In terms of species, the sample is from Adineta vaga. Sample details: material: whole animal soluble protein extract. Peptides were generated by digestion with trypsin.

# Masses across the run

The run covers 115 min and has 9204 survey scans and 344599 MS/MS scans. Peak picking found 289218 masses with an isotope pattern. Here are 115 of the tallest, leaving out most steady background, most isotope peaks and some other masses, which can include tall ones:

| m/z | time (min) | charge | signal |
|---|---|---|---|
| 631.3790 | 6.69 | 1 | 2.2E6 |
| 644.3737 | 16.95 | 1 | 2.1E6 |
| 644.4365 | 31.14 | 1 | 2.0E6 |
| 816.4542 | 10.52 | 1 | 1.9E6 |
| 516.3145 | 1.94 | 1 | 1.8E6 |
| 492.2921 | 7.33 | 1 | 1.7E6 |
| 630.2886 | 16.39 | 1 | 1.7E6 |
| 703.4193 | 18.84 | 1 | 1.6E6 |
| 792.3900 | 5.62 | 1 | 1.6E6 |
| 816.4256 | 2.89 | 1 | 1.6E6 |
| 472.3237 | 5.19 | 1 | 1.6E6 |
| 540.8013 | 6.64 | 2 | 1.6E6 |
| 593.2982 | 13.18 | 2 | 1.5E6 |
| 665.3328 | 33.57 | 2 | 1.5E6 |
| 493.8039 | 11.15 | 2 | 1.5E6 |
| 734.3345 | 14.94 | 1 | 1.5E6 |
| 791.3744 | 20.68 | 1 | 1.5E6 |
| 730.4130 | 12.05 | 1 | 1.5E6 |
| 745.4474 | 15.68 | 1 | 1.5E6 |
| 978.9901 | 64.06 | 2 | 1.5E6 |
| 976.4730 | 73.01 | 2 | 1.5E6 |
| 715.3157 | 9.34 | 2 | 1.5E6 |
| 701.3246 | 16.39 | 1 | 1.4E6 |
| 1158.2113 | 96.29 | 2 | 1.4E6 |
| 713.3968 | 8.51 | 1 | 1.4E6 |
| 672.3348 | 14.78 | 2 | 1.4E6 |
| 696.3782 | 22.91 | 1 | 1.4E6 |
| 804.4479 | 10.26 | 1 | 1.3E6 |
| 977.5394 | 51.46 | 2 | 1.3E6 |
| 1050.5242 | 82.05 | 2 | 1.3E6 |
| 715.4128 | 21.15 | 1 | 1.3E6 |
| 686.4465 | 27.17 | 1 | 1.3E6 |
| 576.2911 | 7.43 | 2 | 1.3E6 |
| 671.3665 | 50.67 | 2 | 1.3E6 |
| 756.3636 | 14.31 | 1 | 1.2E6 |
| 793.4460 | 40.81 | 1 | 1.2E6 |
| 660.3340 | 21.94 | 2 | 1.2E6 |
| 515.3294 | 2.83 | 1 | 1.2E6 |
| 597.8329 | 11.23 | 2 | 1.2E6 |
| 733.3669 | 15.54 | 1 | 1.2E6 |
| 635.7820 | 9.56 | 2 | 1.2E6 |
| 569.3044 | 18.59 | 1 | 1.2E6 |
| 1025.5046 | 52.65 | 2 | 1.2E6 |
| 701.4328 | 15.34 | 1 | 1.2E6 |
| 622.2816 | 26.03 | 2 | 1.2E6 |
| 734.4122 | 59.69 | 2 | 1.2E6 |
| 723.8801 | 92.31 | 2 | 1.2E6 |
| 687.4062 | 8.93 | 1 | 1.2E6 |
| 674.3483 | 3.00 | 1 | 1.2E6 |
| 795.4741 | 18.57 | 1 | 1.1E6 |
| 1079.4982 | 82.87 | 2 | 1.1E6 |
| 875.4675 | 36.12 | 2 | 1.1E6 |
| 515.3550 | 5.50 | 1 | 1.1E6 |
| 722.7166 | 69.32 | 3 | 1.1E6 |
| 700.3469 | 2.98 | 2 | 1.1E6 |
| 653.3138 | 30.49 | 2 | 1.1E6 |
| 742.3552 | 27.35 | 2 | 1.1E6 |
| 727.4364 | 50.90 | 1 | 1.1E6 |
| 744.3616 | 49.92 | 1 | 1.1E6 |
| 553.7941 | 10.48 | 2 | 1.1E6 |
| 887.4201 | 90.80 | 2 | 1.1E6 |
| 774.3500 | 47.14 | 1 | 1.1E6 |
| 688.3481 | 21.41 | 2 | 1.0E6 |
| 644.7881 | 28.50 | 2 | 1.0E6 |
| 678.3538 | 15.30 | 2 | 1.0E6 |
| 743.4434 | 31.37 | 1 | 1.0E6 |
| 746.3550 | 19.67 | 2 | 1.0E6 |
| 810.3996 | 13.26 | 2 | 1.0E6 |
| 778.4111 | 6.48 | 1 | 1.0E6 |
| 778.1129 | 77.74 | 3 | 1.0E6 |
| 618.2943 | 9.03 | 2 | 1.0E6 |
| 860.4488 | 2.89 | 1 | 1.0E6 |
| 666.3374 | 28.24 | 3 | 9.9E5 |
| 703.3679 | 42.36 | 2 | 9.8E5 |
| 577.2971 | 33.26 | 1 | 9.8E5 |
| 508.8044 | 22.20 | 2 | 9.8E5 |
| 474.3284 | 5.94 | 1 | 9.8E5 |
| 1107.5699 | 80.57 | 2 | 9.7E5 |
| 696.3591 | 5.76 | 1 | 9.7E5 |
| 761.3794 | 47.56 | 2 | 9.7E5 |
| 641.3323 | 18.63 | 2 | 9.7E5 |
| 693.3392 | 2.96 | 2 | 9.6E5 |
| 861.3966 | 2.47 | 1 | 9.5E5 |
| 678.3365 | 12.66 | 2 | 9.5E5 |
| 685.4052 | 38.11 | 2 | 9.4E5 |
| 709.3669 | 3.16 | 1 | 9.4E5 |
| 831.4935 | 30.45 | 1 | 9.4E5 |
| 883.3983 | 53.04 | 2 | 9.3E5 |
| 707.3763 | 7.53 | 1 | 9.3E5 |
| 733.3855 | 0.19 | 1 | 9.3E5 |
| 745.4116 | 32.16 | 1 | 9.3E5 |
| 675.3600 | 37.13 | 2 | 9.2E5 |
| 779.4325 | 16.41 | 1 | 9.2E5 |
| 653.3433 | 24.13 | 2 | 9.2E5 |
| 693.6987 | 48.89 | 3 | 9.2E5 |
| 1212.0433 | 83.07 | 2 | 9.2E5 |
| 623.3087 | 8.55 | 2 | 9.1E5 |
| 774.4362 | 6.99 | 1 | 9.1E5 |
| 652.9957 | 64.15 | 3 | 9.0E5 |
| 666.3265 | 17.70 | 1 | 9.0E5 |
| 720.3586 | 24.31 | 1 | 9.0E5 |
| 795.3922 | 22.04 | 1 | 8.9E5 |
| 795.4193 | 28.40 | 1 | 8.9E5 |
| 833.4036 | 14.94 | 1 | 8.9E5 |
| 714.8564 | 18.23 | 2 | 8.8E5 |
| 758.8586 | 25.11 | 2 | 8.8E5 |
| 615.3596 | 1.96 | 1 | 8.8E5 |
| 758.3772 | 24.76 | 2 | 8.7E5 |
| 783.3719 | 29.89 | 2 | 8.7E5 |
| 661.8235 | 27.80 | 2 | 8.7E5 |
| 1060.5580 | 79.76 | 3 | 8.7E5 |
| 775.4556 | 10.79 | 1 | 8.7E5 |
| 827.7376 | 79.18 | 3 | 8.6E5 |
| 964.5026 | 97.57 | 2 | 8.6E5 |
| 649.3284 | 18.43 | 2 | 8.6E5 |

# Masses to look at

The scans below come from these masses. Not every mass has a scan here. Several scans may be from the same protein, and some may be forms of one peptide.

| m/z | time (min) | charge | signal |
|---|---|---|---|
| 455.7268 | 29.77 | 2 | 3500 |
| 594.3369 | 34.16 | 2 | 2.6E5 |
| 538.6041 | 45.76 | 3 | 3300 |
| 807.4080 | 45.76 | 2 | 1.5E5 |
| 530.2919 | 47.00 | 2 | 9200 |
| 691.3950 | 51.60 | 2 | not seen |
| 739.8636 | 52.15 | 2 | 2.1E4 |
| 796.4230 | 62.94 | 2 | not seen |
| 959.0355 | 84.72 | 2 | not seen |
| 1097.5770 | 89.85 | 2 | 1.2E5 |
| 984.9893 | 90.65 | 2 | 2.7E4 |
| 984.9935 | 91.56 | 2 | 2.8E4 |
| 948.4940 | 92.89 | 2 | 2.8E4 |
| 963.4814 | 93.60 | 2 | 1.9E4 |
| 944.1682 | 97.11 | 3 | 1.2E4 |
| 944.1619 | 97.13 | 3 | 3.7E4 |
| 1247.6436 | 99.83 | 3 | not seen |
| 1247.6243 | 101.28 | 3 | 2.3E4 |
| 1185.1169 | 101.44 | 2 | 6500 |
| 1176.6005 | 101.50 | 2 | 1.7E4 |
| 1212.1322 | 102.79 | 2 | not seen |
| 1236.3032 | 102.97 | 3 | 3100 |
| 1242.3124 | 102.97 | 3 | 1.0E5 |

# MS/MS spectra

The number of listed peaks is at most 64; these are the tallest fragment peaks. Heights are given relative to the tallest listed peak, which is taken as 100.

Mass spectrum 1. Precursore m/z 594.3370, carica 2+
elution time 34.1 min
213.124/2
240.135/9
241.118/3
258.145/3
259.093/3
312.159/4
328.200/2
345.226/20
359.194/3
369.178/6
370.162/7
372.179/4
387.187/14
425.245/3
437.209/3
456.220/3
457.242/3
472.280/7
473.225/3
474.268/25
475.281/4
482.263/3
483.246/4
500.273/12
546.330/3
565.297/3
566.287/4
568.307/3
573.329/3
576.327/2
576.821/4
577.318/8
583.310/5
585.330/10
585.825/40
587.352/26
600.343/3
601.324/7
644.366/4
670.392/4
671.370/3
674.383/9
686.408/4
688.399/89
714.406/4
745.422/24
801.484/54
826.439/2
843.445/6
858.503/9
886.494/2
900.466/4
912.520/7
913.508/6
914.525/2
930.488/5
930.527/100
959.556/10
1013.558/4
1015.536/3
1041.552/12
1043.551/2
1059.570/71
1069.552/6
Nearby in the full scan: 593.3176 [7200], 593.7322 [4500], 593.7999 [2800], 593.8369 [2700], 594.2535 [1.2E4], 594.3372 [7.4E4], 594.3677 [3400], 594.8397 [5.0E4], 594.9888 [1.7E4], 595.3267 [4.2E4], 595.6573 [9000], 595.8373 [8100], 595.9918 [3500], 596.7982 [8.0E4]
What each peak is: y3 +GIR 345.23, y4 +E 474.27, y5 +L 587.35, y6 +T 688.40, y7 +L 801.48, y8 +E 930.53, y9 +E 1059.57, b2 +KE 258.15, b3 +E 387.19, b4 +L 500.27, b5 +T 601.32, b6 +L 714.41, b7 +E 843.45, b8 +G 900.47, b9 +I 1013.56, y3-NH3 328.20, y4-NH3 457.24, y6-H2O 670.39, y6-NH3 671.37, y8-H2O 912.52, y8-NH3 913.51, y9-H2O 1041.55, b2-H2O 240.14, b2-NH3 241.12, b3-H2O 369.18, b3-NH3 370.16, b4-H2O 482.26, b4-NH3 483.25, b5-H2O 583.31, a3 359.19, a4 472.28, a5 573.33, a6 686.41, prec-H2O 2+ 585.33, prec-NH3 2+ 585.83, internal-EE 259.09, internal-EEL 372.18, internal-EELT 473.23
Sequence: KEELTLEGIR
P(correct): 0.99

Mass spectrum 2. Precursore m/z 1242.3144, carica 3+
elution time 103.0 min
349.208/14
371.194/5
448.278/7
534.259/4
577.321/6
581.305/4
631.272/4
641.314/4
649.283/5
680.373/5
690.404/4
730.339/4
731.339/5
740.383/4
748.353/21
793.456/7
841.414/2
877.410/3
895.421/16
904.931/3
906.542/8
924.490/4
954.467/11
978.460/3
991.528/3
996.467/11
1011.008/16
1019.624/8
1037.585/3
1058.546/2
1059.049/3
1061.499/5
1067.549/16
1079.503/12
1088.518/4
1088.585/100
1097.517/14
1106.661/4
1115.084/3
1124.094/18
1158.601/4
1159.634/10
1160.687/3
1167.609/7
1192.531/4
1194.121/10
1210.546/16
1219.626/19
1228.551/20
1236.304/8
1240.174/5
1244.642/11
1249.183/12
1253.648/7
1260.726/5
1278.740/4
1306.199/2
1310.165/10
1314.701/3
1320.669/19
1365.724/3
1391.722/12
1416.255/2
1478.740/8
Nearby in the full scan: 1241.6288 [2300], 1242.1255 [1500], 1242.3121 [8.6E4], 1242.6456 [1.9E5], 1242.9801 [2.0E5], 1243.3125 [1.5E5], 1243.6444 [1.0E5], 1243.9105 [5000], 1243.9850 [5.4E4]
What each peak is: y3 +TTK 349.21, y4 +V 448.28, y5 +E 577.32, y6 +L 690.40, y9 +SDV 991.53, y10 +P 1088.59, y11 +M 1219.63, y12 +T 1320.67, y13 +A 1391.72, y14 +S 1478.74, y23 2+ 1249.18, y24 2+ +M 1314.70, b3 +EQI 371.19, b4 +Y 534.26, b5 +D 649.28, b6 +V 748.35, b7 +F 895.42, b8 +T 996.47, b9 +T 1097.52, b10 +M 1228.55, y23-H2O 2+ 1240.17, y24-NH3 2+ 1306.20, b5-H2O 631.27, b6-H2O 730.34, b7-H2O 877.41, b8-H2O 978.46, b9-H2O 1079.50, b10-H2O 1210.55, prec-H2O 3+ 1236.30, internal-PQNIQ 581.31, internal-PSDVLE 641.31, internal-PQNIQV 680.37
Sequence: EQIYDVFTTMPQNIQVILLSATMPSDVLEVTTK
P(correct): 0.99

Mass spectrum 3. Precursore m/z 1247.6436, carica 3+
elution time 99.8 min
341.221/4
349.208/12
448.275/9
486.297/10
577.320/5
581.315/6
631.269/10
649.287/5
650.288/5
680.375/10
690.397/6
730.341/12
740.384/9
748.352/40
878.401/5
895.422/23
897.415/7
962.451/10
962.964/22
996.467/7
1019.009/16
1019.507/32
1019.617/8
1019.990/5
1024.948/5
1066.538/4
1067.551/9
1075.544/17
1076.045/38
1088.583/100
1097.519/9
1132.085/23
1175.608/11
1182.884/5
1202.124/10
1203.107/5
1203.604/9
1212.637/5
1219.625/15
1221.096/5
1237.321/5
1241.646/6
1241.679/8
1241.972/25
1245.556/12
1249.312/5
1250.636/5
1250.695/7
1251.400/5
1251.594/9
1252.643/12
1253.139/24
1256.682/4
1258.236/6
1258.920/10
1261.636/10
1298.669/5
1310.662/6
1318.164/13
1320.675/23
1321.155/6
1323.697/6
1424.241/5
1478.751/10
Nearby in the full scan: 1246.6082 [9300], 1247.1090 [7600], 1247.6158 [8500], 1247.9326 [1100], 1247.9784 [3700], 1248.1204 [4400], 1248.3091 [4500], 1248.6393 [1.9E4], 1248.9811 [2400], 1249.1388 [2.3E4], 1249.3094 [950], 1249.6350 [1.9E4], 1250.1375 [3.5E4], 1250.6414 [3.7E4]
Compared with scan 2, this peptide measures about 15.99 Da heavier. Recurring here: scan 2's y3, y4, y5, y6, y10, y11, y12 and y14.
What each peak is: y3 +TTK 349.21, y4 +V 448.28, y5 +E 577.32, y6 +L 690.40, y10 1088.58, y11 +M 1219.63, y12 +T 1320.68, y14 +SA 1478.75, b5 649.29, b6 +V 748.35, b7 +F 895.42, b8 +T 996.47, b9 +T 1097.52, b5-H2O 631.27, b6-H2O 730.34, b7-NH3 878.40, prec-H2O 3+ 1241.65, prec-NH3 3+ 1241.97, internal-IQV 341.22, internal-PQNIQV 680.38
Sequence: EQIYDVFTTM[+15.9949]PQNIQVILLSATMPSDVLEVTTK
P(correct): 0.90

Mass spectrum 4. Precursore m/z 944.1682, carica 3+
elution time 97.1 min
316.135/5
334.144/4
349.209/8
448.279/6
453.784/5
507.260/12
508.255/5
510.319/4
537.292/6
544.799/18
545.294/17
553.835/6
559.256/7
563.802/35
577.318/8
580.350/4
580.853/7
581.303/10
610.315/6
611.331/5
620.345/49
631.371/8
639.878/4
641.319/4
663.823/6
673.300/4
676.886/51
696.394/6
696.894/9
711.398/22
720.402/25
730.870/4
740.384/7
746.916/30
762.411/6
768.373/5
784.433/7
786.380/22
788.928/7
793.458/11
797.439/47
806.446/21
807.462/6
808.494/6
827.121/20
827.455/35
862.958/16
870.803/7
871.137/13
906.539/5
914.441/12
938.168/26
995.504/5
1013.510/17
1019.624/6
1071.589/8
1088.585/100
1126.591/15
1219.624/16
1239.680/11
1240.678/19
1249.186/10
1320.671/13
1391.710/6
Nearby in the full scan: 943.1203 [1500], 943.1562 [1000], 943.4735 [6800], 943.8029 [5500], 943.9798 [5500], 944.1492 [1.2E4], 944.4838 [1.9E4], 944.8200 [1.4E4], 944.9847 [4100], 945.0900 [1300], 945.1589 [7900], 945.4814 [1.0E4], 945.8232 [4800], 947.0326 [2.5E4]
Compared with scan 2, this peptide measures about 894.44 Da lighter. The peaks in common include scan 2's y3, y4, y5, y10, y11, y12, y13 and y23 2+.
What each peak is: y3 +TTK 349.21, y4 +V 448.28, y5 +E 577.32, y10 1088.59, y10 2+ 544.80, y11 +M 1219.62, y11 2+ 610.32, y12 +T 1320.67, y13 +A 1391.71, y23 2+ 1249.19, b3 +TTM 334.14, b5 +PQ 559.26, b6 +N 673.30, b7 +I 786.38, b8 +Q 914.44, b9 +V 1013.51, b10 +I 1126.59, b11 +L 1239.68, y14-H2O 2+ 730.87, y23-NH3 2+ 1240.68, b3-H2O 316.14, b7-H2O 768.37, b9-H2O 995.50, prec-H2O 3+ 938.17, internal-PQNIQ 581.30, internal-PSDVLE 641.32
Sequence: TTMPQNIQVILLSATMPSDVLEVTTK
P(correct): 0.99

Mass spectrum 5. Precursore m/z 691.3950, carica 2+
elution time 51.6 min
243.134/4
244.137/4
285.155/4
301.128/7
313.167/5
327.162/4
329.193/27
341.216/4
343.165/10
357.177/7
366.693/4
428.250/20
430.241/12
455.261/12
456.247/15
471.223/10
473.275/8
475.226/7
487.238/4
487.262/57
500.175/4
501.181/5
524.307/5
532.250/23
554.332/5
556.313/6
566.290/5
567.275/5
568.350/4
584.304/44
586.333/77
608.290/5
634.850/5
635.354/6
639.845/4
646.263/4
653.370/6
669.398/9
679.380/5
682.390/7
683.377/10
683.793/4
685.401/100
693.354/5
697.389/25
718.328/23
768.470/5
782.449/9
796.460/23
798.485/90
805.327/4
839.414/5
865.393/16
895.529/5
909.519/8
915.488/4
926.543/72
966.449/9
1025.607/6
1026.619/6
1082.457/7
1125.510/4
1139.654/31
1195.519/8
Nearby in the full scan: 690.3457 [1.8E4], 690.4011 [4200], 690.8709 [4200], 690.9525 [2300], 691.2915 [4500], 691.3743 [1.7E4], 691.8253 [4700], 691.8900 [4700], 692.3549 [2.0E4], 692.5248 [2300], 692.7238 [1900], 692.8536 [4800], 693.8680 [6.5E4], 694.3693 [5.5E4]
What each peak is: y3 +PGR 329.19, y4 +T 430.24, y5 +G 487.26, y6 +V 586.33, y7 +V 685.40, y8 +I 798.49, y9 +Q 926.54, y10 +V 1025.61, y12 +GG 1139.65, y13 2+ +E 634.85, b2 +LE 243.13, b4 +GG 357.18, b5 +V 456.25, b6 +Q 584.30, b7 +I 697.39, b8 +V 796.46, b9 +V 895.53, y9-NH3 909.52, y9-NH3 2+ 455.26, b6-H2O 566.29, b6-NH3 567.28, b7-H2O 679.38, a5 428.25, a6 556.31, a7 669.40, prec-H2O 2+ 682.39, internal-GVQ 285.16, internal-VQI 341.22, y13 2+ isotope 635.35, y10 isotope 1026.62
Sequence: LEGGVQIVVGTPGR
P(correct): 0.99

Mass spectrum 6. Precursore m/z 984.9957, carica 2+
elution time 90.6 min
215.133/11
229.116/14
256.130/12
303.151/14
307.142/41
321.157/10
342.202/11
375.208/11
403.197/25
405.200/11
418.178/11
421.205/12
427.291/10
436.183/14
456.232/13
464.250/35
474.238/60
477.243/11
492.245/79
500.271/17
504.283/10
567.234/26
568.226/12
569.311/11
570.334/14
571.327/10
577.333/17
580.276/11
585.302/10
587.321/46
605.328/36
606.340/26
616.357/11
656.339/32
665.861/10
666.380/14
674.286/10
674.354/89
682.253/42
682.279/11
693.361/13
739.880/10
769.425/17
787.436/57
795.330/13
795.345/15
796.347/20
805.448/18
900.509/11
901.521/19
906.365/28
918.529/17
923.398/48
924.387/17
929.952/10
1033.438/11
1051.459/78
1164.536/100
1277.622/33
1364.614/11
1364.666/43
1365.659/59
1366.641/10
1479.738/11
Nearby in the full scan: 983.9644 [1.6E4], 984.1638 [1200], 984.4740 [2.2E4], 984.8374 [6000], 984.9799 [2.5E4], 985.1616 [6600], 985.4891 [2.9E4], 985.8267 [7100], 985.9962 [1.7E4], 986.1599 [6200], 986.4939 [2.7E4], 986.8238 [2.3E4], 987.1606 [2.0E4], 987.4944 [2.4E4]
What each peak is: y4 567.23, y5 +D 682.28, y6 +L 795.35, y7 +Q 923.40, y8 +Q 1051.46, y9 +L 1164.54, y10 +I 1277.62, y11 +S 1364.67, b4 421.21, b5 +A 492.25, b6 +I 605.33, b8 +SI 805.45, b9 +L 918.53, y7-NH3 906.37, y8-H2O 1033.44, b3-H2O 256.13, b4-H2O 403.20, b5-H2O 474.24, b6-H2O 587.32, b7-H2O 674.35, b8-H2O 787.44, b9-H2O 900.51, a5 464.25, a6 577.33, internal-LD 229.12, internal-ISIL 427.29, y11 isotope 1365.66
Sequence: TATFAISILQQLDM[+15.9949]E[+57.0215]SK
P(correct): 0.50
Close rivals: TATFAISILQQLDM[+15.9949]ESK[+57.0215] [0.20]; something unlisted [0.30]
The doubt is over which residue is modified.

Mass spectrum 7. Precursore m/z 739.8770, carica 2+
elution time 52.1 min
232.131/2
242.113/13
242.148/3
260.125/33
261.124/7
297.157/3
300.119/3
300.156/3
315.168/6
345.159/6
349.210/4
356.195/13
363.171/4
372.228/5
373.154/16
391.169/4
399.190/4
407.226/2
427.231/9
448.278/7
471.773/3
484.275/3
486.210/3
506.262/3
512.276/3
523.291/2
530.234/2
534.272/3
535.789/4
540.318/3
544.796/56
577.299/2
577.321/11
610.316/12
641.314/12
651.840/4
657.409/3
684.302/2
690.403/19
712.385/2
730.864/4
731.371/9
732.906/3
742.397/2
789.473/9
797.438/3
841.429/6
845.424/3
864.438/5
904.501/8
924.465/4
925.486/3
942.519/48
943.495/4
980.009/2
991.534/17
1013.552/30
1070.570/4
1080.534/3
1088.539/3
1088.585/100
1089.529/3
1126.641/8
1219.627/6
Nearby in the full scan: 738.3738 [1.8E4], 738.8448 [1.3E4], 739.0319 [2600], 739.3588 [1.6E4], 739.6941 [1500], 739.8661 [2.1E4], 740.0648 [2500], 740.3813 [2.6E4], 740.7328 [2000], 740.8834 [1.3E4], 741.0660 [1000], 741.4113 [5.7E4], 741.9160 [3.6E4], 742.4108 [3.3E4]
Relative to scan 4, this peptide measures about 1351.74 Da lighter. Recurring here: scan 4's y3, y4, y5, y10, y10 2+, y11 and y11 2+.
What each peak is: y3 +TTK 349.21, y4 +V 448.28, y5 +E 577.32, y6 +L 690.40, y7 +V 789.47, y8 +D 904.50, y9 +S 991.53, y10 +P 1088.59, y10 2+ 544.80, y11 +M 1219.63, y11 2+ 610.32, b3 +SAT 260.13, b4 +M 391.17, y10-H2O 1070.57, y10-H2O 2+ 535.79, y12-H2O 2+ 651.84, b3-H2O 242.11, b4-H2O 373.15, a3 232.13, a4 363.17, prec-H2O 2+ 730.86, internal-PSD 300.12, internal-PSDV 399.19, internal-PSDVL 512.28, internal-PSDVLE 641.31
Sequence: SATMPSDVLEVTTK
P(correct): 0.99

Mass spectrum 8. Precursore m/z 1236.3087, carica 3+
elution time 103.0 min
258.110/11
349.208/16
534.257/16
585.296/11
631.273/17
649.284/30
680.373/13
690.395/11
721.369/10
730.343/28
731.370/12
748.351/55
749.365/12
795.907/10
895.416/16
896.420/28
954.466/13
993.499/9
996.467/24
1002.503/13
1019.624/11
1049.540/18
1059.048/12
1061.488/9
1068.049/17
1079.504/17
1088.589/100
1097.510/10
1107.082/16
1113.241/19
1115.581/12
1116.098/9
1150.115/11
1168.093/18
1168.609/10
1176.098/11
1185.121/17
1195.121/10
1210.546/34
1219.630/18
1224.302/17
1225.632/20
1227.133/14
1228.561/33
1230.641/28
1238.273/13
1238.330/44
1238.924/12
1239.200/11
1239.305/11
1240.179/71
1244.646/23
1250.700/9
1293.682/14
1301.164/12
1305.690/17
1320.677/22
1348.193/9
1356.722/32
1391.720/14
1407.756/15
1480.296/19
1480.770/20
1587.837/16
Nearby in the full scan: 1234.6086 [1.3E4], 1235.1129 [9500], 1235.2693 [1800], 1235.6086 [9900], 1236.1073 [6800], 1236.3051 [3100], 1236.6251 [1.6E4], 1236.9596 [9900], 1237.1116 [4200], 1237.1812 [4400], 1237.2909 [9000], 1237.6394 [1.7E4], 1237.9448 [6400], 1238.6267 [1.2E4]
What each peak is: y3 +TTK 349.21, y6 +LEV 690.40, y10 1088.59, y11 +M 1219.63, y12 +T 1320.68, y13 +A 1391.72, y23 2+ 1240.18, y24 2+ +M 1305.69, y27 2+ +FTT 1480.30, b2 +EQ 258.11, b4 +IY 534.26, b5 +D 649.28, b6 +V 748.35, b7 +F 895.42, b8 +T 996.47, b9 +T 1097.51, b10 +M 1228.56, b5-H2O 631.27, b6-H2O 730.34, b9-H2O 1079.50, b10-H2O 1210.55, prec-NH3 3+ 1230.64, internal-PQNIQV 680.37
Sequence: EQIYDVFTTMPQNIQVILLS[-18.0106]ATMPSDVLEVTTK
P(correct): 0.35
Close rivals: something unlisted [0.65]

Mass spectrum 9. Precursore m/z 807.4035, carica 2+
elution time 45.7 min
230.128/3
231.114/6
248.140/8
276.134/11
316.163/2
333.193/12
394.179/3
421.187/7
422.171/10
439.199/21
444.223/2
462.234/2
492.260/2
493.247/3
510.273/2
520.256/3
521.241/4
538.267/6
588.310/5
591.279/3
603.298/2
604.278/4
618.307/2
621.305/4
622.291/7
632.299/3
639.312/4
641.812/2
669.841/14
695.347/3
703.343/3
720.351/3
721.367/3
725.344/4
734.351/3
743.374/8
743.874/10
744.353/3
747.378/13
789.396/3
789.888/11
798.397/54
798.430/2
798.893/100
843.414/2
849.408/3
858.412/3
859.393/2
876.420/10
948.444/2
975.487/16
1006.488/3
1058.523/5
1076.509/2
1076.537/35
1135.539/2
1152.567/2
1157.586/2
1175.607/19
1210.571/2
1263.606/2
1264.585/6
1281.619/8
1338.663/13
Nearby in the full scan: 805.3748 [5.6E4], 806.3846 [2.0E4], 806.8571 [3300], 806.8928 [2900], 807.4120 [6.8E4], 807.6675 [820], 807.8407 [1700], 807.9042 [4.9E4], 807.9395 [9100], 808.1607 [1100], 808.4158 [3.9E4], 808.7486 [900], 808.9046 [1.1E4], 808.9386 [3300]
What each peak is: y2 +WK 333.19, y3 +E 462.23, y4 +E 591.28, y5 +R 747.38, y6 +E 876.42, y7 +V 975.49, y8 +T 1076.54, y9 +V 1175.61, y9 2+ 588.31, y10 +Y 1338.66, y10 2+ 669.84, y11 2+ +F 743.37, b2 +QF 276.13, b3 +Y 439.20, b4 +V 538.27, b5 +T 639.31, b9 1152.57, b10 +E 1281.62, b11 2+ +W 734.35, y2-NH3 316.16, y3-H2O 444.22, y6-H2O 858.41, y6-NH3 859.39, y8-H2O 1058.52, y9-H2O 1157.59, b3-H2O 421.19, b3-NH3 422.17, b4-H2O 520.26, b4-NH3 521.24, b5-H2O 621.31, b5-NH3 622.29, b6-NH3 721.37, b7-H2O 849.41, b8-NH3 1006.49, b9-NH3 1135.54, b10-H2O 1263.61, b10-NH3 1264.59, b10-H2O 2+ 632.30, b11-H2O 2+ 725.34, a2 248.14, a4 510.27, prec-H2O 2+ 798.40, prec-NH3 2+ 798.89, y11 2+ isotope 743.87
Sequence: QFYVTVEREEWK
P(correct): 0.99

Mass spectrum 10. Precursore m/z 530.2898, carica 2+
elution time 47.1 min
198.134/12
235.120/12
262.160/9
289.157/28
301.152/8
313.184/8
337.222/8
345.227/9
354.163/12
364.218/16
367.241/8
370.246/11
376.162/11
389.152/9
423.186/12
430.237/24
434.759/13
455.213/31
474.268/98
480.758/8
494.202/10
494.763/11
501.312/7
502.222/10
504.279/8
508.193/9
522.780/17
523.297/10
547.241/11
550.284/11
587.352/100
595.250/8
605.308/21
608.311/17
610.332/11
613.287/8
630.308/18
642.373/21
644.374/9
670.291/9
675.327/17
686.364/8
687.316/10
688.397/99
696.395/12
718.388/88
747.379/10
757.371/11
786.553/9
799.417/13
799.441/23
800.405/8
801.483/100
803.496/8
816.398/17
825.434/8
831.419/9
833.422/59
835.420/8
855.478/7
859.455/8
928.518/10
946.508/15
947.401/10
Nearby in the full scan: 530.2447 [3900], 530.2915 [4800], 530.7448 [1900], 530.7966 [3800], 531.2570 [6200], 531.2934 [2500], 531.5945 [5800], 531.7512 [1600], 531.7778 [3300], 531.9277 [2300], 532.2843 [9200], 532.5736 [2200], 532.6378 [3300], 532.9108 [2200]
Relative to scan 1, the neutral mass is about 128.09 Da lighter. Shared peaks include that scan's y3, y4, y5, y6 and y7.
What each peak is: y3 +GIR 345.23, y4 +E 474.27, y5 +L 587.35, y6 +T 688.40, y7 +L 801.48, b3-H2O 354.16, b4-H2O 455.21
Sequence: EELTLEGIR
P(correct): 0.95

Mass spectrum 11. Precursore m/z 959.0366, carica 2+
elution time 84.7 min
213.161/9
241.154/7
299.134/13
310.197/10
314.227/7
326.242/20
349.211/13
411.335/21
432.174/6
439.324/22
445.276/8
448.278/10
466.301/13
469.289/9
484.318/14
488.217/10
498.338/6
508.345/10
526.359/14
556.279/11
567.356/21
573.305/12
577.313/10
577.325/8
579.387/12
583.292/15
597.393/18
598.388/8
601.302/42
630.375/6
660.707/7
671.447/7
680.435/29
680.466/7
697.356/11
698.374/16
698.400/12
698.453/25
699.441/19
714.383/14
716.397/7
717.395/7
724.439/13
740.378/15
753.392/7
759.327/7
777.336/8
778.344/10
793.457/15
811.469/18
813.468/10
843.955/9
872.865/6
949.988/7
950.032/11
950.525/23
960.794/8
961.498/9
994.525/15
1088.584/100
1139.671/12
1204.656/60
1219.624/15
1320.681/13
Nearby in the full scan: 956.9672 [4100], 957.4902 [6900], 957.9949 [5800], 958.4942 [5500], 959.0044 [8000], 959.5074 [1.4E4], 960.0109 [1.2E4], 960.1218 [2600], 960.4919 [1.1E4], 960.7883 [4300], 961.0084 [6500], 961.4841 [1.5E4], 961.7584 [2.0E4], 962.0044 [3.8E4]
Compared with scan 7, the neutral mass is about 438.32 Da heavier. Recurring here: that scan's y3, y4, y5, y10 and y11. Moved by the same mass: that scan's b3 to 698.45 (b7 here).
What each peak is: y3 +TTK 349.21, y4 +V 448.28, y5 +E 577.33, y10 1088.58, y11 +M 1219.62, y12 +T 1320.68, b2 +VI 213.16, b3 +L 326.24, b4 +L 439.32, b5 +S 526.36, b6 +A 597.39, b7 +T 698.45, y11-H2O 2+ 601.30, y16-H2O 2+ 843.96, b5-H2O 508.35, b6-H2O 579.39, b7-H2O 680.44, b8-H2O 811.47, a4 411.34, prec-H2O 2+ 950.03, prec-NH3 2+ 950.53
Sequence: VILLSATMPSDVLEVTTK
P(correct): 0.99

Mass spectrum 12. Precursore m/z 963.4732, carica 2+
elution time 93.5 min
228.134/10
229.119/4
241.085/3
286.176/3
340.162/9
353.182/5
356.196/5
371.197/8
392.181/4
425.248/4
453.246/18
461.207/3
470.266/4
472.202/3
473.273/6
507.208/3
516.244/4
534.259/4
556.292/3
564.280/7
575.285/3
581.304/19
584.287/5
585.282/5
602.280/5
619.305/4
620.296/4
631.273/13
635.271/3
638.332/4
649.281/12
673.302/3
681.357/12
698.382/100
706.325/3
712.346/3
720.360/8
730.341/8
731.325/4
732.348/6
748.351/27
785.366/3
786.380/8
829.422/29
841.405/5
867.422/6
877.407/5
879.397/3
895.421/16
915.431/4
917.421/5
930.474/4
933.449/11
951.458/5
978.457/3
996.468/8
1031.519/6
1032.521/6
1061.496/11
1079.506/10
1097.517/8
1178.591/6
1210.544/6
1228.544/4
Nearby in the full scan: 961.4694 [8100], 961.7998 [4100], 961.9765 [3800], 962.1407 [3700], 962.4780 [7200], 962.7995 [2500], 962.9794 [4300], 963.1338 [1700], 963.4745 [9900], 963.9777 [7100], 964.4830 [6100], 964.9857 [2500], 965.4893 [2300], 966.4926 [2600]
Compared with scan 2, this peptide measures about 1798.99 Da lighter. Shared peaks include scan 2's b3, b4, b5, b6, b7, b8, b9 and b10.
What each peak is: y4 473.27, y6 +PQ 698.38, y7 +M 829.42, y8 +T 930.47, y9 +T 1031.52, y10 +F 1178.59, b3 +EQI 371.20, b4 +Y 534.26, b5 +D 649.28, b6 +V 748.35, b7 +F 895.42, b8 +T 996.47, b9 +T 1097.52, b10 +M 1228.54, y2-H2O 228.13, y2-NH3 229.12, y6-NH3 681.36, b2-NH3 241.09, b3-H2O 353.18, b4-H2O 516.24, b5-H2O 631.27, b6-H2O 730.34, b6-NH3 731.33, b7-H2O 877.41, b8-H2O 978.46, b9-H2O 1079.51, b10-H2O 1210.54, a6 720.36, a7 867.42, internal-PQN 340.16, internal-QNI 356.20, internal-IYD 392.18, internal-PQNI 453.25, internal-PQNIQ 581.30, y9 isotope 1032.52
Sequence: EQIYDVFTTMPQNIQV
P(correct): 0.99

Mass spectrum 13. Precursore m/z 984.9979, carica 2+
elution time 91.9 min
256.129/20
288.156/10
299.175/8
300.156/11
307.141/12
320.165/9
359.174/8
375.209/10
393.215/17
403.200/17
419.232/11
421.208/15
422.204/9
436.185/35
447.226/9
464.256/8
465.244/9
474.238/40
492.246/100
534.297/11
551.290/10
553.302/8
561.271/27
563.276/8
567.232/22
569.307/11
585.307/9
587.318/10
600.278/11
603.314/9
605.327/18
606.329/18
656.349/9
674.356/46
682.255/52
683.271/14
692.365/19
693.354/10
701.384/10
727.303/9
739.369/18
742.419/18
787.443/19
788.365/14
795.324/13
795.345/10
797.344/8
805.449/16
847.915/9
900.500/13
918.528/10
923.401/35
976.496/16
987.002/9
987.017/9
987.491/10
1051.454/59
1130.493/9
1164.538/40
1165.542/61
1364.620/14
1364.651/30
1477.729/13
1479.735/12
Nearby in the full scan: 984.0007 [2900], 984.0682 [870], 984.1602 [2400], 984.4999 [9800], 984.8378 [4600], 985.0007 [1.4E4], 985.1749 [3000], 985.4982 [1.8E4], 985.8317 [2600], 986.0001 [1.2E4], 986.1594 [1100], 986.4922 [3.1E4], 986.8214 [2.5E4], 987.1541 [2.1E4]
What each peak is: y4 567.23, y5 +D 682.26, y6 +L 795.35, y7 +Q 923.40, y8 +Q 1051.45, y9 +L 1164.54, y11 +SI 1364.65, y12 +I 1477.73, y12 2+ 739.37, b4 421.21, b5 +A 492.25, b6 +I 605.33, b7 +S 692.37, b8 +I 805.45, b9 +L 918.53, b3-H2O 256.13, b4-H2O 403.20, b5-H2O 474.24, b6-H2O 587.32, b7-H2O 674.36, b8-H2O 787.44, b9-H2O 900.50, prec-NH3 2+ 976.50
Sequence: TATFAISILQQLDM[+15.9949]E[+57.0215]SK
P(correct): 0.55
Close rivals: TATFAISILQQLDM[+15.9949]ESK[+57.0215] [0.15]; something unlisted [0.30]
The doubt is over which residue is modified.

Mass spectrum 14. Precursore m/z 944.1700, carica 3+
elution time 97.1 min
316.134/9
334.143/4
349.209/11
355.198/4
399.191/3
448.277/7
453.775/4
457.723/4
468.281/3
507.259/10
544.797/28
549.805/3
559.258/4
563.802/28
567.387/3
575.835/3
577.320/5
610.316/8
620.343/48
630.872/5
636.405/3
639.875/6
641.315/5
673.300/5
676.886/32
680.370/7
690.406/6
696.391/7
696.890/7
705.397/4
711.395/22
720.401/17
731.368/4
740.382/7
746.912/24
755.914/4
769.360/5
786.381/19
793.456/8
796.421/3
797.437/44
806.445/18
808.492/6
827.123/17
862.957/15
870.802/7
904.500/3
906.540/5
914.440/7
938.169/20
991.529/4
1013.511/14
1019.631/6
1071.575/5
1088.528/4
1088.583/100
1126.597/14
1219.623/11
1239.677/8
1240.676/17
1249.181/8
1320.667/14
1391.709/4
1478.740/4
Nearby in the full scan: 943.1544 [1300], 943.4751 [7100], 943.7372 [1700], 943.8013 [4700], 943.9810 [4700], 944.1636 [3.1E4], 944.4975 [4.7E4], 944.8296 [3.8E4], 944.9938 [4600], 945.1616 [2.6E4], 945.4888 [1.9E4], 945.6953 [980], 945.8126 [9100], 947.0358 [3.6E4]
The same precursor as scan 4 and at about the same time. Recurring here: scan 4's y5, y10, y10 2+, y11, y11 2+, y12, y13 and y23 2+.
What each peak is: y3 +TTK 349.21, y4 +V 448.28, y5 +E 577.32, y6 +L 690.41, y8 +DV 904.50, y9 +S 991.53, y10 +P 1088.58, y10 2+ 544.80, y11 +M 1219.62, y11 2+ 610.32, y12 +T 1320.67, y13 +A 1391.71, y14 +S 1478.74, y15 2+ +L 796.42, y23 2+ 1249.18, b3 +TTM 334.14, b5 +PQ 559.26, b6 +N 673.30, b7 +I 786.38, b8 +Q 914.44, b9 +V 1013.51, b10 +I 1126.60, b11 +L 1239.68, y14-NH3 2+ 731.37, y23-NH3 2+ 1240.68, b3-H2O 316.13, b7-NH3 769.36, prec-H2O 3+ 938.17, internal-PSDV 399.19, internal-PSDVLE 641.32, internal-PQNIQV 680.37
Sequence: TTMPQNIQVILLSATMPSDVLEVTTK
P(correct): 0.99

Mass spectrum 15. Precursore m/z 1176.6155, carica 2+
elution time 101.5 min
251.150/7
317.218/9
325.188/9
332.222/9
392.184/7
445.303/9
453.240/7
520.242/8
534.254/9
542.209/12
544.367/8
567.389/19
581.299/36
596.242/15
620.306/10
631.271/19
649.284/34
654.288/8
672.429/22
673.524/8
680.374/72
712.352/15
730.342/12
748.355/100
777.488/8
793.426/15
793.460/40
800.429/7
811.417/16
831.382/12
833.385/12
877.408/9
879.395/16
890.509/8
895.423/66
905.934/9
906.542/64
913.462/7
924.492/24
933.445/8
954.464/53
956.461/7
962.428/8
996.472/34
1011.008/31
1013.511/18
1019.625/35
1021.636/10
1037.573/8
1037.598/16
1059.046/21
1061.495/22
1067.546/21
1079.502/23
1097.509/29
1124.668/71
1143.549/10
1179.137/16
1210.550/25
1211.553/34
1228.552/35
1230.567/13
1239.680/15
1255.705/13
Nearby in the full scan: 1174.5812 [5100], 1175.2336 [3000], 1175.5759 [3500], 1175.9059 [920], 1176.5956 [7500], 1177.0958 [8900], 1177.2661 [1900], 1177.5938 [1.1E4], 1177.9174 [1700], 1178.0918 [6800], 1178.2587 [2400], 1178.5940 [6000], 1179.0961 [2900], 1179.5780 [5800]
Against scan 12, the neutral mass is about 426.28 Da heavier. The peaks in common include scan 12's b4, b5, b6, b7, b8, b9 and b10. Shifted by that mass: scan 12's y6 to 1124.67 (y10 here), y7 to 1255.71 (y11 here).
What each peak is: y3 +LLS 332.22, y4 +I 445.30, y5 +V 544.37, y6 +Q 672.43, y10 1124.67, y11 +M 1255.71, b4 534.25, b5 +D 649.28, b6 +V 748.36, b7 +F 895.42, b8 +T 996.47, b9 +T 1097.51, b10 +M 1228.55, b5-H2O 631.27, b6-H2O 730.34, b7-H2O 877.41, b9-H2O 1079.50, b10-H2O 1210.55, b10-NH3 1211.55, internal-IYD 392.18, internal-QIYD 520.24, internal-PQNIQV 680.37
Sequence: EQIYDVFTTMPQNIQVILLS
P(correct): 0.99

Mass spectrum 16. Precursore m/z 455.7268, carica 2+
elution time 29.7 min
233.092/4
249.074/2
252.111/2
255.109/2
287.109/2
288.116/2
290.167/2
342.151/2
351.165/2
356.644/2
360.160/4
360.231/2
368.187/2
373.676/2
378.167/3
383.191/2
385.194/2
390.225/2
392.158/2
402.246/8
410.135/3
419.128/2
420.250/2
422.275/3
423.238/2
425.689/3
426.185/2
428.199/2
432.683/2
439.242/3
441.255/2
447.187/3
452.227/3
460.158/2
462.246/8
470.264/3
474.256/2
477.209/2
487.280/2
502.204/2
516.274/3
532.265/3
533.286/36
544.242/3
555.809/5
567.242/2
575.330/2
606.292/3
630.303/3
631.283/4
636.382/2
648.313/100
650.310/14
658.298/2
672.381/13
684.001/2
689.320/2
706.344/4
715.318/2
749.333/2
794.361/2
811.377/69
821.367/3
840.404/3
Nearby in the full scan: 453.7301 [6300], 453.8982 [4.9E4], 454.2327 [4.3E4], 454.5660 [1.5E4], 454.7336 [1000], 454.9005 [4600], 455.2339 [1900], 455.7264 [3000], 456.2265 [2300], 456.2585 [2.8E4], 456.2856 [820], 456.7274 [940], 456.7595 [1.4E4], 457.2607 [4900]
What each peak is: y3 +LNR 402.25, y4 +M 533.29, y5 +D 648.31, y6 +Y 811.38, b3 +VYD 378.17, y5-H2O 630.30, y5-NH3 631.28, b3-H2O 360.16, internal-YDM 410.14
Sequence: VYDMLNR
P(correct): 0.50
Close rivals: VYDMINR [0.50]
I/L variants: identical fragment masses.

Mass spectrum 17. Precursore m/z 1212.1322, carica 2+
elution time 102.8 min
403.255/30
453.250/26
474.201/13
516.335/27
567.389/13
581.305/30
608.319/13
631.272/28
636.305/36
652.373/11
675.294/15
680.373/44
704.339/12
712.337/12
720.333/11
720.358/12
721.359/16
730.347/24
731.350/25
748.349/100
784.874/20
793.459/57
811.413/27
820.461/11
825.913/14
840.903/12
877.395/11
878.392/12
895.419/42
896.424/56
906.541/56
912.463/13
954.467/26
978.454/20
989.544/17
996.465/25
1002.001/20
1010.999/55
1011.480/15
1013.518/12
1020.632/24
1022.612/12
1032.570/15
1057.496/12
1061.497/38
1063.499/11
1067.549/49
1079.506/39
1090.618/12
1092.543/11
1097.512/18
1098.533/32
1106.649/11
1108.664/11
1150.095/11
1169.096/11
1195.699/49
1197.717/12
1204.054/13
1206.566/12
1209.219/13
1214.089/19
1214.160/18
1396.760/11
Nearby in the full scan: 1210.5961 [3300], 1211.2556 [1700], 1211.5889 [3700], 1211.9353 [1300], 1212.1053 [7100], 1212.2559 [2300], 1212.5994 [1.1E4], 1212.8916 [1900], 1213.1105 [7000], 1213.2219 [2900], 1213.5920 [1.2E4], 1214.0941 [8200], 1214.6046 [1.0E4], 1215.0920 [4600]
Against scan 15, this peptide measures about 71.03 Da heavier. The peaks in common include that scan's b6, b7, b8 and b9. Shifted by that mass: scan 15's y3 to 403.26 (y4 here), y4 to 516.34 (y5 here), y10 to 1195.70 (y11 here).
What each peak is: y4 403.26, y5 +I 516.34, y11 1195.70, b6 748.35, b7 +F 895.42, b8 +T 996.47, b9 +T 1097.51, b5-H2O 631.27, b7-NH3 878.39, b8-H2O 978.45, b9-H2O 1079.51, a6 720.36, internal-PQNIQ 581.31, internal-PQNIQV 680.37
Sequence: EQIYDVFTTMPQNIQVILLSA
P(correct): 0.90

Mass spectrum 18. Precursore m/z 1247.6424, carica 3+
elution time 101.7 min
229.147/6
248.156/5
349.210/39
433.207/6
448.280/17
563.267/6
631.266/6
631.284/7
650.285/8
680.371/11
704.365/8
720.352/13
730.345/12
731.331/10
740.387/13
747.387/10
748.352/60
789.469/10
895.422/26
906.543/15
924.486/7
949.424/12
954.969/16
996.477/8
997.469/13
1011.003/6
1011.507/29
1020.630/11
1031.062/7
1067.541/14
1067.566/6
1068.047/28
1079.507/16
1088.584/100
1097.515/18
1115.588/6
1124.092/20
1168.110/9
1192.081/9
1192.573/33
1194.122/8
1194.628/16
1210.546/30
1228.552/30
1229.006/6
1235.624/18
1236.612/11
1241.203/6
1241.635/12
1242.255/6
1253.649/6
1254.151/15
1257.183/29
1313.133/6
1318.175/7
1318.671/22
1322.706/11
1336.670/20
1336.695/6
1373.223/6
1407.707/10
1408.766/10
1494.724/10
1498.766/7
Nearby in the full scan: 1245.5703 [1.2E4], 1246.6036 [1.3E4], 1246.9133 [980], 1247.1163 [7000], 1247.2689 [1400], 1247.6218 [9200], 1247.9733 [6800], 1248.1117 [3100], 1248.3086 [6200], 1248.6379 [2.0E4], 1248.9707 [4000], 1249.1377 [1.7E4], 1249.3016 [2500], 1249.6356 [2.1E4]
Same precursor as scan 3, but 2 min later. A modification may sit on another residue here, which would move the fragments between the two sites. Shared peaks include that scan's b6, b7, b8, b9, y3, y4 and y10.
What each peak is: y3 +TTK 349.21, y4 +V 448.28, y7 +VLE 789.47, y10 +PSD 1088.58, y11 +M[+15.9949] 1235.62, y12 +T 1336.67, y13 +A 1407.71, y13 2+ 704.37, y14 +S 1494.72, y19 2+ 1031.06, y23 2+ 1257.18, y24 2+ +M 1322.71, y25 2+ +T 1373.22, b6 748.35, b7 +F 895.42, b8 +T 996.48, b9 +T 1097.52, b10 +M 1228.55, y12-H2O 1318.67, b5-H2O 631.27, b6-H2O 730.35, b6-NH3 731.33, b9-H2O 1079.51, b10-H2O 1210.55, prec-H2O 3+ 1241.64, internal-PQNIQV 680.37
Sequence: EQIYDVFTTMPQNIQVILLSATM[+15.9949]PSDVLEVTTK
P(correct): 0.90

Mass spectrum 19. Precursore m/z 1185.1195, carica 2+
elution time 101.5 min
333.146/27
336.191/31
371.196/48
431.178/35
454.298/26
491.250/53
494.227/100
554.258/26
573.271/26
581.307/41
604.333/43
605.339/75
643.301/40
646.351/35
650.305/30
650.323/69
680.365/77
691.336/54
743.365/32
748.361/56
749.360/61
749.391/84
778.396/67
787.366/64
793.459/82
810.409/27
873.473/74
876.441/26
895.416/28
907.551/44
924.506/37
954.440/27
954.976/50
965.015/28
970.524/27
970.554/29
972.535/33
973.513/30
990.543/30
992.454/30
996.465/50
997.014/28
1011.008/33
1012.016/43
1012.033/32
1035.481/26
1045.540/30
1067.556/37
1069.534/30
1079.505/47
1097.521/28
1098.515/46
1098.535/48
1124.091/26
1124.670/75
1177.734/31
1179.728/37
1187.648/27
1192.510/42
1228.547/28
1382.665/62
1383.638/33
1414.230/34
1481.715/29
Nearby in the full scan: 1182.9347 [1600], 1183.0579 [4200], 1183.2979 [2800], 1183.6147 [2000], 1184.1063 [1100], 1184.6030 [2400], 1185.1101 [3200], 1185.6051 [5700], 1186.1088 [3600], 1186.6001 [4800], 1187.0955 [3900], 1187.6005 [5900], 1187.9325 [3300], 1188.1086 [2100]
What each peak is: y10 1124.67, b3 +EQI 371.20, b6 +YDV 748.36, b7 +F 895.42, b8 +T 996.47, b9 +T 1097.52, b9-H2O 1079.51, b6 isotope 749.36, b9 isotope 1098.52
Sequence: EQIYDVFTTM[+15.9949]PQNIQVILLS via the M+1 peak
P(correct): 0.75
Close rivals: something unlisted [0.25]

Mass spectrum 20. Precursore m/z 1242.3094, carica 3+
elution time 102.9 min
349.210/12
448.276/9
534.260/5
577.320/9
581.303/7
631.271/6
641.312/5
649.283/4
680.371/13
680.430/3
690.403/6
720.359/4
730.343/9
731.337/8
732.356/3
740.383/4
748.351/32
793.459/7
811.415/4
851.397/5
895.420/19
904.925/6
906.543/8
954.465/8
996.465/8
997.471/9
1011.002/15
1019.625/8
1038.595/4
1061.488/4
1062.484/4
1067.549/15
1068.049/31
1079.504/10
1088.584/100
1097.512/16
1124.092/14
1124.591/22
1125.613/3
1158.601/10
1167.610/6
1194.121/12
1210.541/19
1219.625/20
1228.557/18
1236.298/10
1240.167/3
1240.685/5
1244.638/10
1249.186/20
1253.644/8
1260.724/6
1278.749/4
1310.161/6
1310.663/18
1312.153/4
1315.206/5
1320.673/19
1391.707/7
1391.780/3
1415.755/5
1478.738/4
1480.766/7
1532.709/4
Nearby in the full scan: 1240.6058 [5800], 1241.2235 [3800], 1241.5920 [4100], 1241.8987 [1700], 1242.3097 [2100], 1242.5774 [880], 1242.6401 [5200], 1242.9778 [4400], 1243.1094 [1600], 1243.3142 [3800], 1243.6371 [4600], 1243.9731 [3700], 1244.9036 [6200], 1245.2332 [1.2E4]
Same precursor as scan 2 and at about the same time. Shared peaks include scan 2's y5, y6, y10, y11, y12, y13, y14 and y23 2+.
What each peak is: y3 +TTK 349.21, y4 +V 448.28, y5 +E 577.32, y6 +L 690.40, y10 1088.58, y11 +M 1219.63, y12 +T 1320.67, y13 +A 1391.71, y14 +S 1478.74, y23 2+ 1249.19, y26 2+ +TTM 1415.76, b4 534.26, b5 +D 649.28, b6 +V 748.35, b7 +F 895.42, b8 +T 996.47, b9 +T 1097.51, b10 +M 1228.56, y23-H2O 2+ 1240.17, y27-NH3 2+ 1480.77, b5-H2O 631.27, b6-H2O 730.34, b9-H2O 1079.50, b10-H2O 1210.54, a6 720.36, prec-H2O 3+ 1236.30, internal-PQNIQ 581.30, internal-PSDVLE 641.31, internal-PQNIQV 680.37, b8 isotope 997.47
Sequence: EQIYDVFTTMPQNIQVILLSATMPSDVLEVTTK
P(correct): 0.99

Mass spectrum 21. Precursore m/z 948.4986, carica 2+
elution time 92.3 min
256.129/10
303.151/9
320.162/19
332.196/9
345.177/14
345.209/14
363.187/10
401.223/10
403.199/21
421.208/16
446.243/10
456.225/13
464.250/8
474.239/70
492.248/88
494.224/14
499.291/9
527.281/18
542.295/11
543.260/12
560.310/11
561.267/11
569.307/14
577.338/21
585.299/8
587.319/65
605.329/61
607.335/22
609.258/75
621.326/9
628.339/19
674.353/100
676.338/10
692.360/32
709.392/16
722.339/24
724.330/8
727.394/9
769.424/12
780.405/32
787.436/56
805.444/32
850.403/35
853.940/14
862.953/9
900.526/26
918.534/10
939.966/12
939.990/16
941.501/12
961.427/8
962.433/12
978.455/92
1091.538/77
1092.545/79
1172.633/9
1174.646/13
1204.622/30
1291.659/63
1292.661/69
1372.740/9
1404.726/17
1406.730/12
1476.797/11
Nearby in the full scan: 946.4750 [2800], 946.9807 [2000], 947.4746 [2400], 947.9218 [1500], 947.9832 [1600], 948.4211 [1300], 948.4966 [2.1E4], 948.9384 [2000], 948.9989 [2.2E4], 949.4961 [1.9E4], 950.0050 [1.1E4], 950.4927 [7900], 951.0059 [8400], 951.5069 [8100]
What each peak is: y3 +ESK 363.19, y4 +M 494.22, y5 +D 609.26, y6 +L 722.34, y7 +Q 850.40, y8 +Q 978.46, y9 +L 1091.54, y10 +I 1204.62, y11 +S 1291.66, y12 +I 1404.73, b4 421.21, b5 +A 492.25, b6 +I 605.33, b7 +S 692.36, b8 +I 805.44, b9 +L 918.53, b11 +QQ 1174.65, y3-H2O 345.18, y8-NH3 961.43, y15-NH3 2+ 853.94, b3-H2O 256.13, b4-H2O 403.20, b5-H2O 474.24, b6-H2O 587.32, b7-H2O 674.35, b8-H2O 787.44, b9-H2O 900.53, a5 464.25, a6 577.34, internal-ATF 320.16, internal-FAI 332.20, y9 isotope 1092.55, y11 isotope 1292.66
Sequence: TATFAISILQQLDMESK
P(correct): 0.99

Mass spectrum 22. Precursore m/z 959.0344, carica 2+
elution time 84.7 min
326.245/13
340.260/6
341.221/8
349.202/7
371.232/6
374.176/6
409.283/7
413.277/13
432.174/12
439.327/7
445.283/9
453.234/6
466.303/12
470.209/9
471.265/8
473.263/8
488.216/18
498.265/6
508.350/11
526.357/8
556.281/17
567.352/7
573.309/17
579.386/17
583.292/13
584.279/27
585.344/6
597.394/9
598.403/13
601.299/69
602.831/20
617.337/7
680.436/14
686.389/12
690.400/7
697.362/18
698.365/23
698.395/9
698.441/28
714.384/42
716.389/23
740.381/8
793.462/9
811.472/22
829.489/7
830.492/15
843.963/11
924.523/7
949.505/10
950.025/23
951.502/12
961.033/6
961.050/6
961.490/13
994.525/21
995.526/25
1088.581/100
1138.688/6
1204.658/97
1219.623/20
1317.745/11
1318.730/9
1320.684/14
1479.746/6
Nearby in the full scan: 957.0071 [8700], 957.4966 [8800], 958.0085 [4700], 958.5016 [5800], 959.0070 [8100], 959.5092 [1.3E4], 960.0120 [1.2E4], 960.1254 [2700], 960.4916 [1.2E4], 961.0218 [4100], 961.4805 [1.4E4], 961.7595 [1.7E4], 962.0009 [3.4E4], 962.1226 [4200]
The same precursor as scan 11 and at about the same time. The peaks in common include scan 11's b4, b5, b6, b7, y3, y10, y11 and y12.
What each peak is: y3 +TTK 349.20, y6 +LEV 690.40, y10 1088.58, y11 +M 1219.62, y12 +T 1320.68, b3 +VIL 326.25, b4 +L 439.33, b5 +S 526.36, b6 +A 597.39, b7 +T 698.44, b8 +M 829.49, y11-H2O 2+ 601.30, y16-H2O 2+ 843.96, b5-H2O 508.35, b6-H2O 579.39, b7-H2O 680.44, b8-H2O 811.47, prec-H2O 2+ 950.03, internal-ILL 340.26
Sequence: VILLSATMPSDVLEVTTK
P(correct): 0.90

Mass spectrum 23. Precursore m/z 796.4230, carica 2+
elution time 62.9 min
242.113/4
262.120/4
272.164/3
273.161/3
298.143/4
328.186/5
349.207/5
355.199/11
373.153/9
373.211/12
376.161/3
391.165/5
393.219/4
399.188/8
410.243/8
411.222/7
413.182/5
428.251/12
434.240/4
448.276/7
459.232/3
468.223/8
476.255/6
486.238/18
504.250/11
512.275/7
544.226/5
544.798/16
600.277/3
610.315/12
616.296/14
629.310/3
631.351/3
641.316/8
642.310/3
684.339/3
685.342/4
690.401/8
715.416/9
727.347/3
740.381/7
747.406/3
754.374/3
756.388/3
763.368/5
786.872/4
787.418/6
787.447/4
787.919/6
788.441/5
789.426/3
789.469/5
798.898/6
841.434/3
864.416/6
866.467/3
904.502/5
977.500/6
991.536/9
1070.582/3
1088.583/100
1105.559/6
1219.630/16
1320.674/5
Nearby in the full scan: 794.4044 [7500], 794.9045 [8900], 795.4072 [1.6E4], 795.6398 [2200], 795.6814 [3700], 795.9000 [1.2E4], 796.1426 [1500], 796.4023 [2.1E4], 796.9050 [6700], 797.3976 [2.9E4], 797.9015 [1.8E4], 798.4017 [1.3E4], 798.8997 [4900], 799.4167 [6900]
Relative to scan 7, this peptide measures about 113.09 Da heavier. The peaks in common include scan 7's y6, y7, y8, y9, y10, y10 2+, y11 and y11 2+. Shifted by that mass: that scan's b3 to 373.21 (b4 here), b4 to 504.25 (b5 here).
What each peak is: y3 +TTK 349.21, y4 +V 448.28, y6 +LE 690.40, y7 +V 789.47, y8 +D 904.50, y9 +S 991.54, y10 +P 1088.58, y10 2+ 544.80, y11 +M 1219.63, y11 2+ 610.32, y12 +T 1320.67, b3 +LSA 272.16, b4 +T 373.21, b5 +M 504.25, y10-H2O 1070.58, b4-H2O 355.20, b5-H2O 486.24, a5 476.26, prec-H2O 2+ 787.42, internal-DVL 328.19, internal-SATM 391.17, internal-PSDV 399.19, internal-PSDVL 512.28, internal-PSDVLE 641.32, prec-H2O 2+ isotope 787.92
Sequence: LSATMPSDVLEVTTK
P(correct): 0.99

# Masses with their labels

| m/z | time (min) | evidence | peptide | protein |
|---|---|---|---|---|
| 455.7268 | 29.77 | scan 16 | VYDMLNR (I or L uncertain) | RNA helicase (A0A814TYV4) |
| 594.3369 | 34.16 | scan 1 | KEELTLEGIR | RNA helicase (A0A814TYV4) |
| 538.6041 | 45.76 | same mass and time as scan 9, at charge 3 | QFYVTVEREEWK | RNA helicase (A0A814TYV4) |
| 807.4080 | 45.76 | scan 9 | QFYVTVEREEWK | RNA helicase (A0A814TYV4) |
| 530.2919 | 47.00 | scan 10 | EELTLEGIR | RNA helicase (A0A814TYV4) |
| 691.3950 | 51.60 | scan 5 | LEGGVQIVVGTPGR | RNA helicase (A0A814TYV4) |
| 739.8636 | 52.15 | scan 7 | SATMPSDVLEVTTK | RNA helicase (A0A814TYV4) |
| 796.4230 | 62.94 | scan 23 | LSATMPSDVLEVTTK | RNA helicase (A0A814TYV4) |
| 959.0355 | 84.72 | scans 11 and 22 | VILLSATMPSDVLEVTTK | RNA helicase (A0A814TYV4) |
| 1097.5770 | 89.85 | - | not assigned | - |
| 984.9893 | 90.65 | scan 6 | TATFAISILQQLDM[+15.9949]E[+57.0215]SK (uncertain) | RNA helicase (A0A814TYV4), if the peptide is right |
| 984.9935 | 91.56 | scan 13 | TATFAISILQQLDM[+15.9949]E[+57.0215]SK (uncertain) | RNA helicase (A0A814TYV4), if the peptide is right |
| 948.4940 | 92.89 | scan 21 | TATFAISILQQLDMESK | RNA helicase (A0A814TYV4) |
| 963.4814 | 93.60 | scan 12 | EQIYDVFTTMPQNIQV | RNA helicase (A0A814TYV4) |
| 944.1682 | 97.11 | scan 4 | TTMPQNIQVILLSATMPSDVLEVTTK | RNA helicase (A0A814TYV4) |
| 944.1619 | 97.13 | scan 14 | TTMPQNIQVILLSATMPSDVLEVTTK | RNA helicase (A0A814TYV4) |
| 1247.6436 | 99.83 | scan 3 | EQIYDVFTTM[+15.9949]PQNIQVILLSATMPSDVLEVTTK | RNA helicase (A0A814TYV4) |
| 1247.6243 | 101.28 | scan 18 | EQIYDVFTTMPQNIQVILLSATM[+15.9949]PSDVLEVTTK | RNA helicase (A0A814TYV4) |
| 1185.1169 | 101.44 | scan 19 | EQIYDVFTTM[+15.9949]PQNIQVILLS via the M+1 peak (uncertain) | RNA helicase (A0A814TYV4), if the peptide is right |
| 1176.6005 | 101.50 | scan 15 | EQIYDVFTTMPQNIQVILLS | RNA helicase (A0A814TYV4) |
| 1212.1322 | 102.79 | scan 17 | EQIYDVFTTMPQNIQVILLSA | RNA helicase (A0A814TYV4) |
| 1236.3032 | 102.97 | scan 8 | EQIYDVFTTMPQNIQVILLS[-18.0106]ATMPSDVLEVTTK (only a guess) | RNA helicase (A0A814TYV4), if the peptide is right |
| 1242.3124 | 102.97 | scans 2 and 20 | EQIYDVFTTMPQNIQVILLSATMPSDVLEVTTK | RNA helicase (A0A814TYV4) |

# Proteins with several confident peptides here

- Scans 1, 2, 3, 4, 5, 7, 9, 10, 11, 12, 14, 15, 16, 17, 18, 20, 21, 22 and 23: 14 peptides of RNA helicase (EDS130_LOCUS23447, A0A814TYV4, Adineta ricciae). These scans cover residues 112-128, 176-196, 222-254 and 266-287 of its 434 residues. Scans 6, 8, 13 and 19 may belong here too.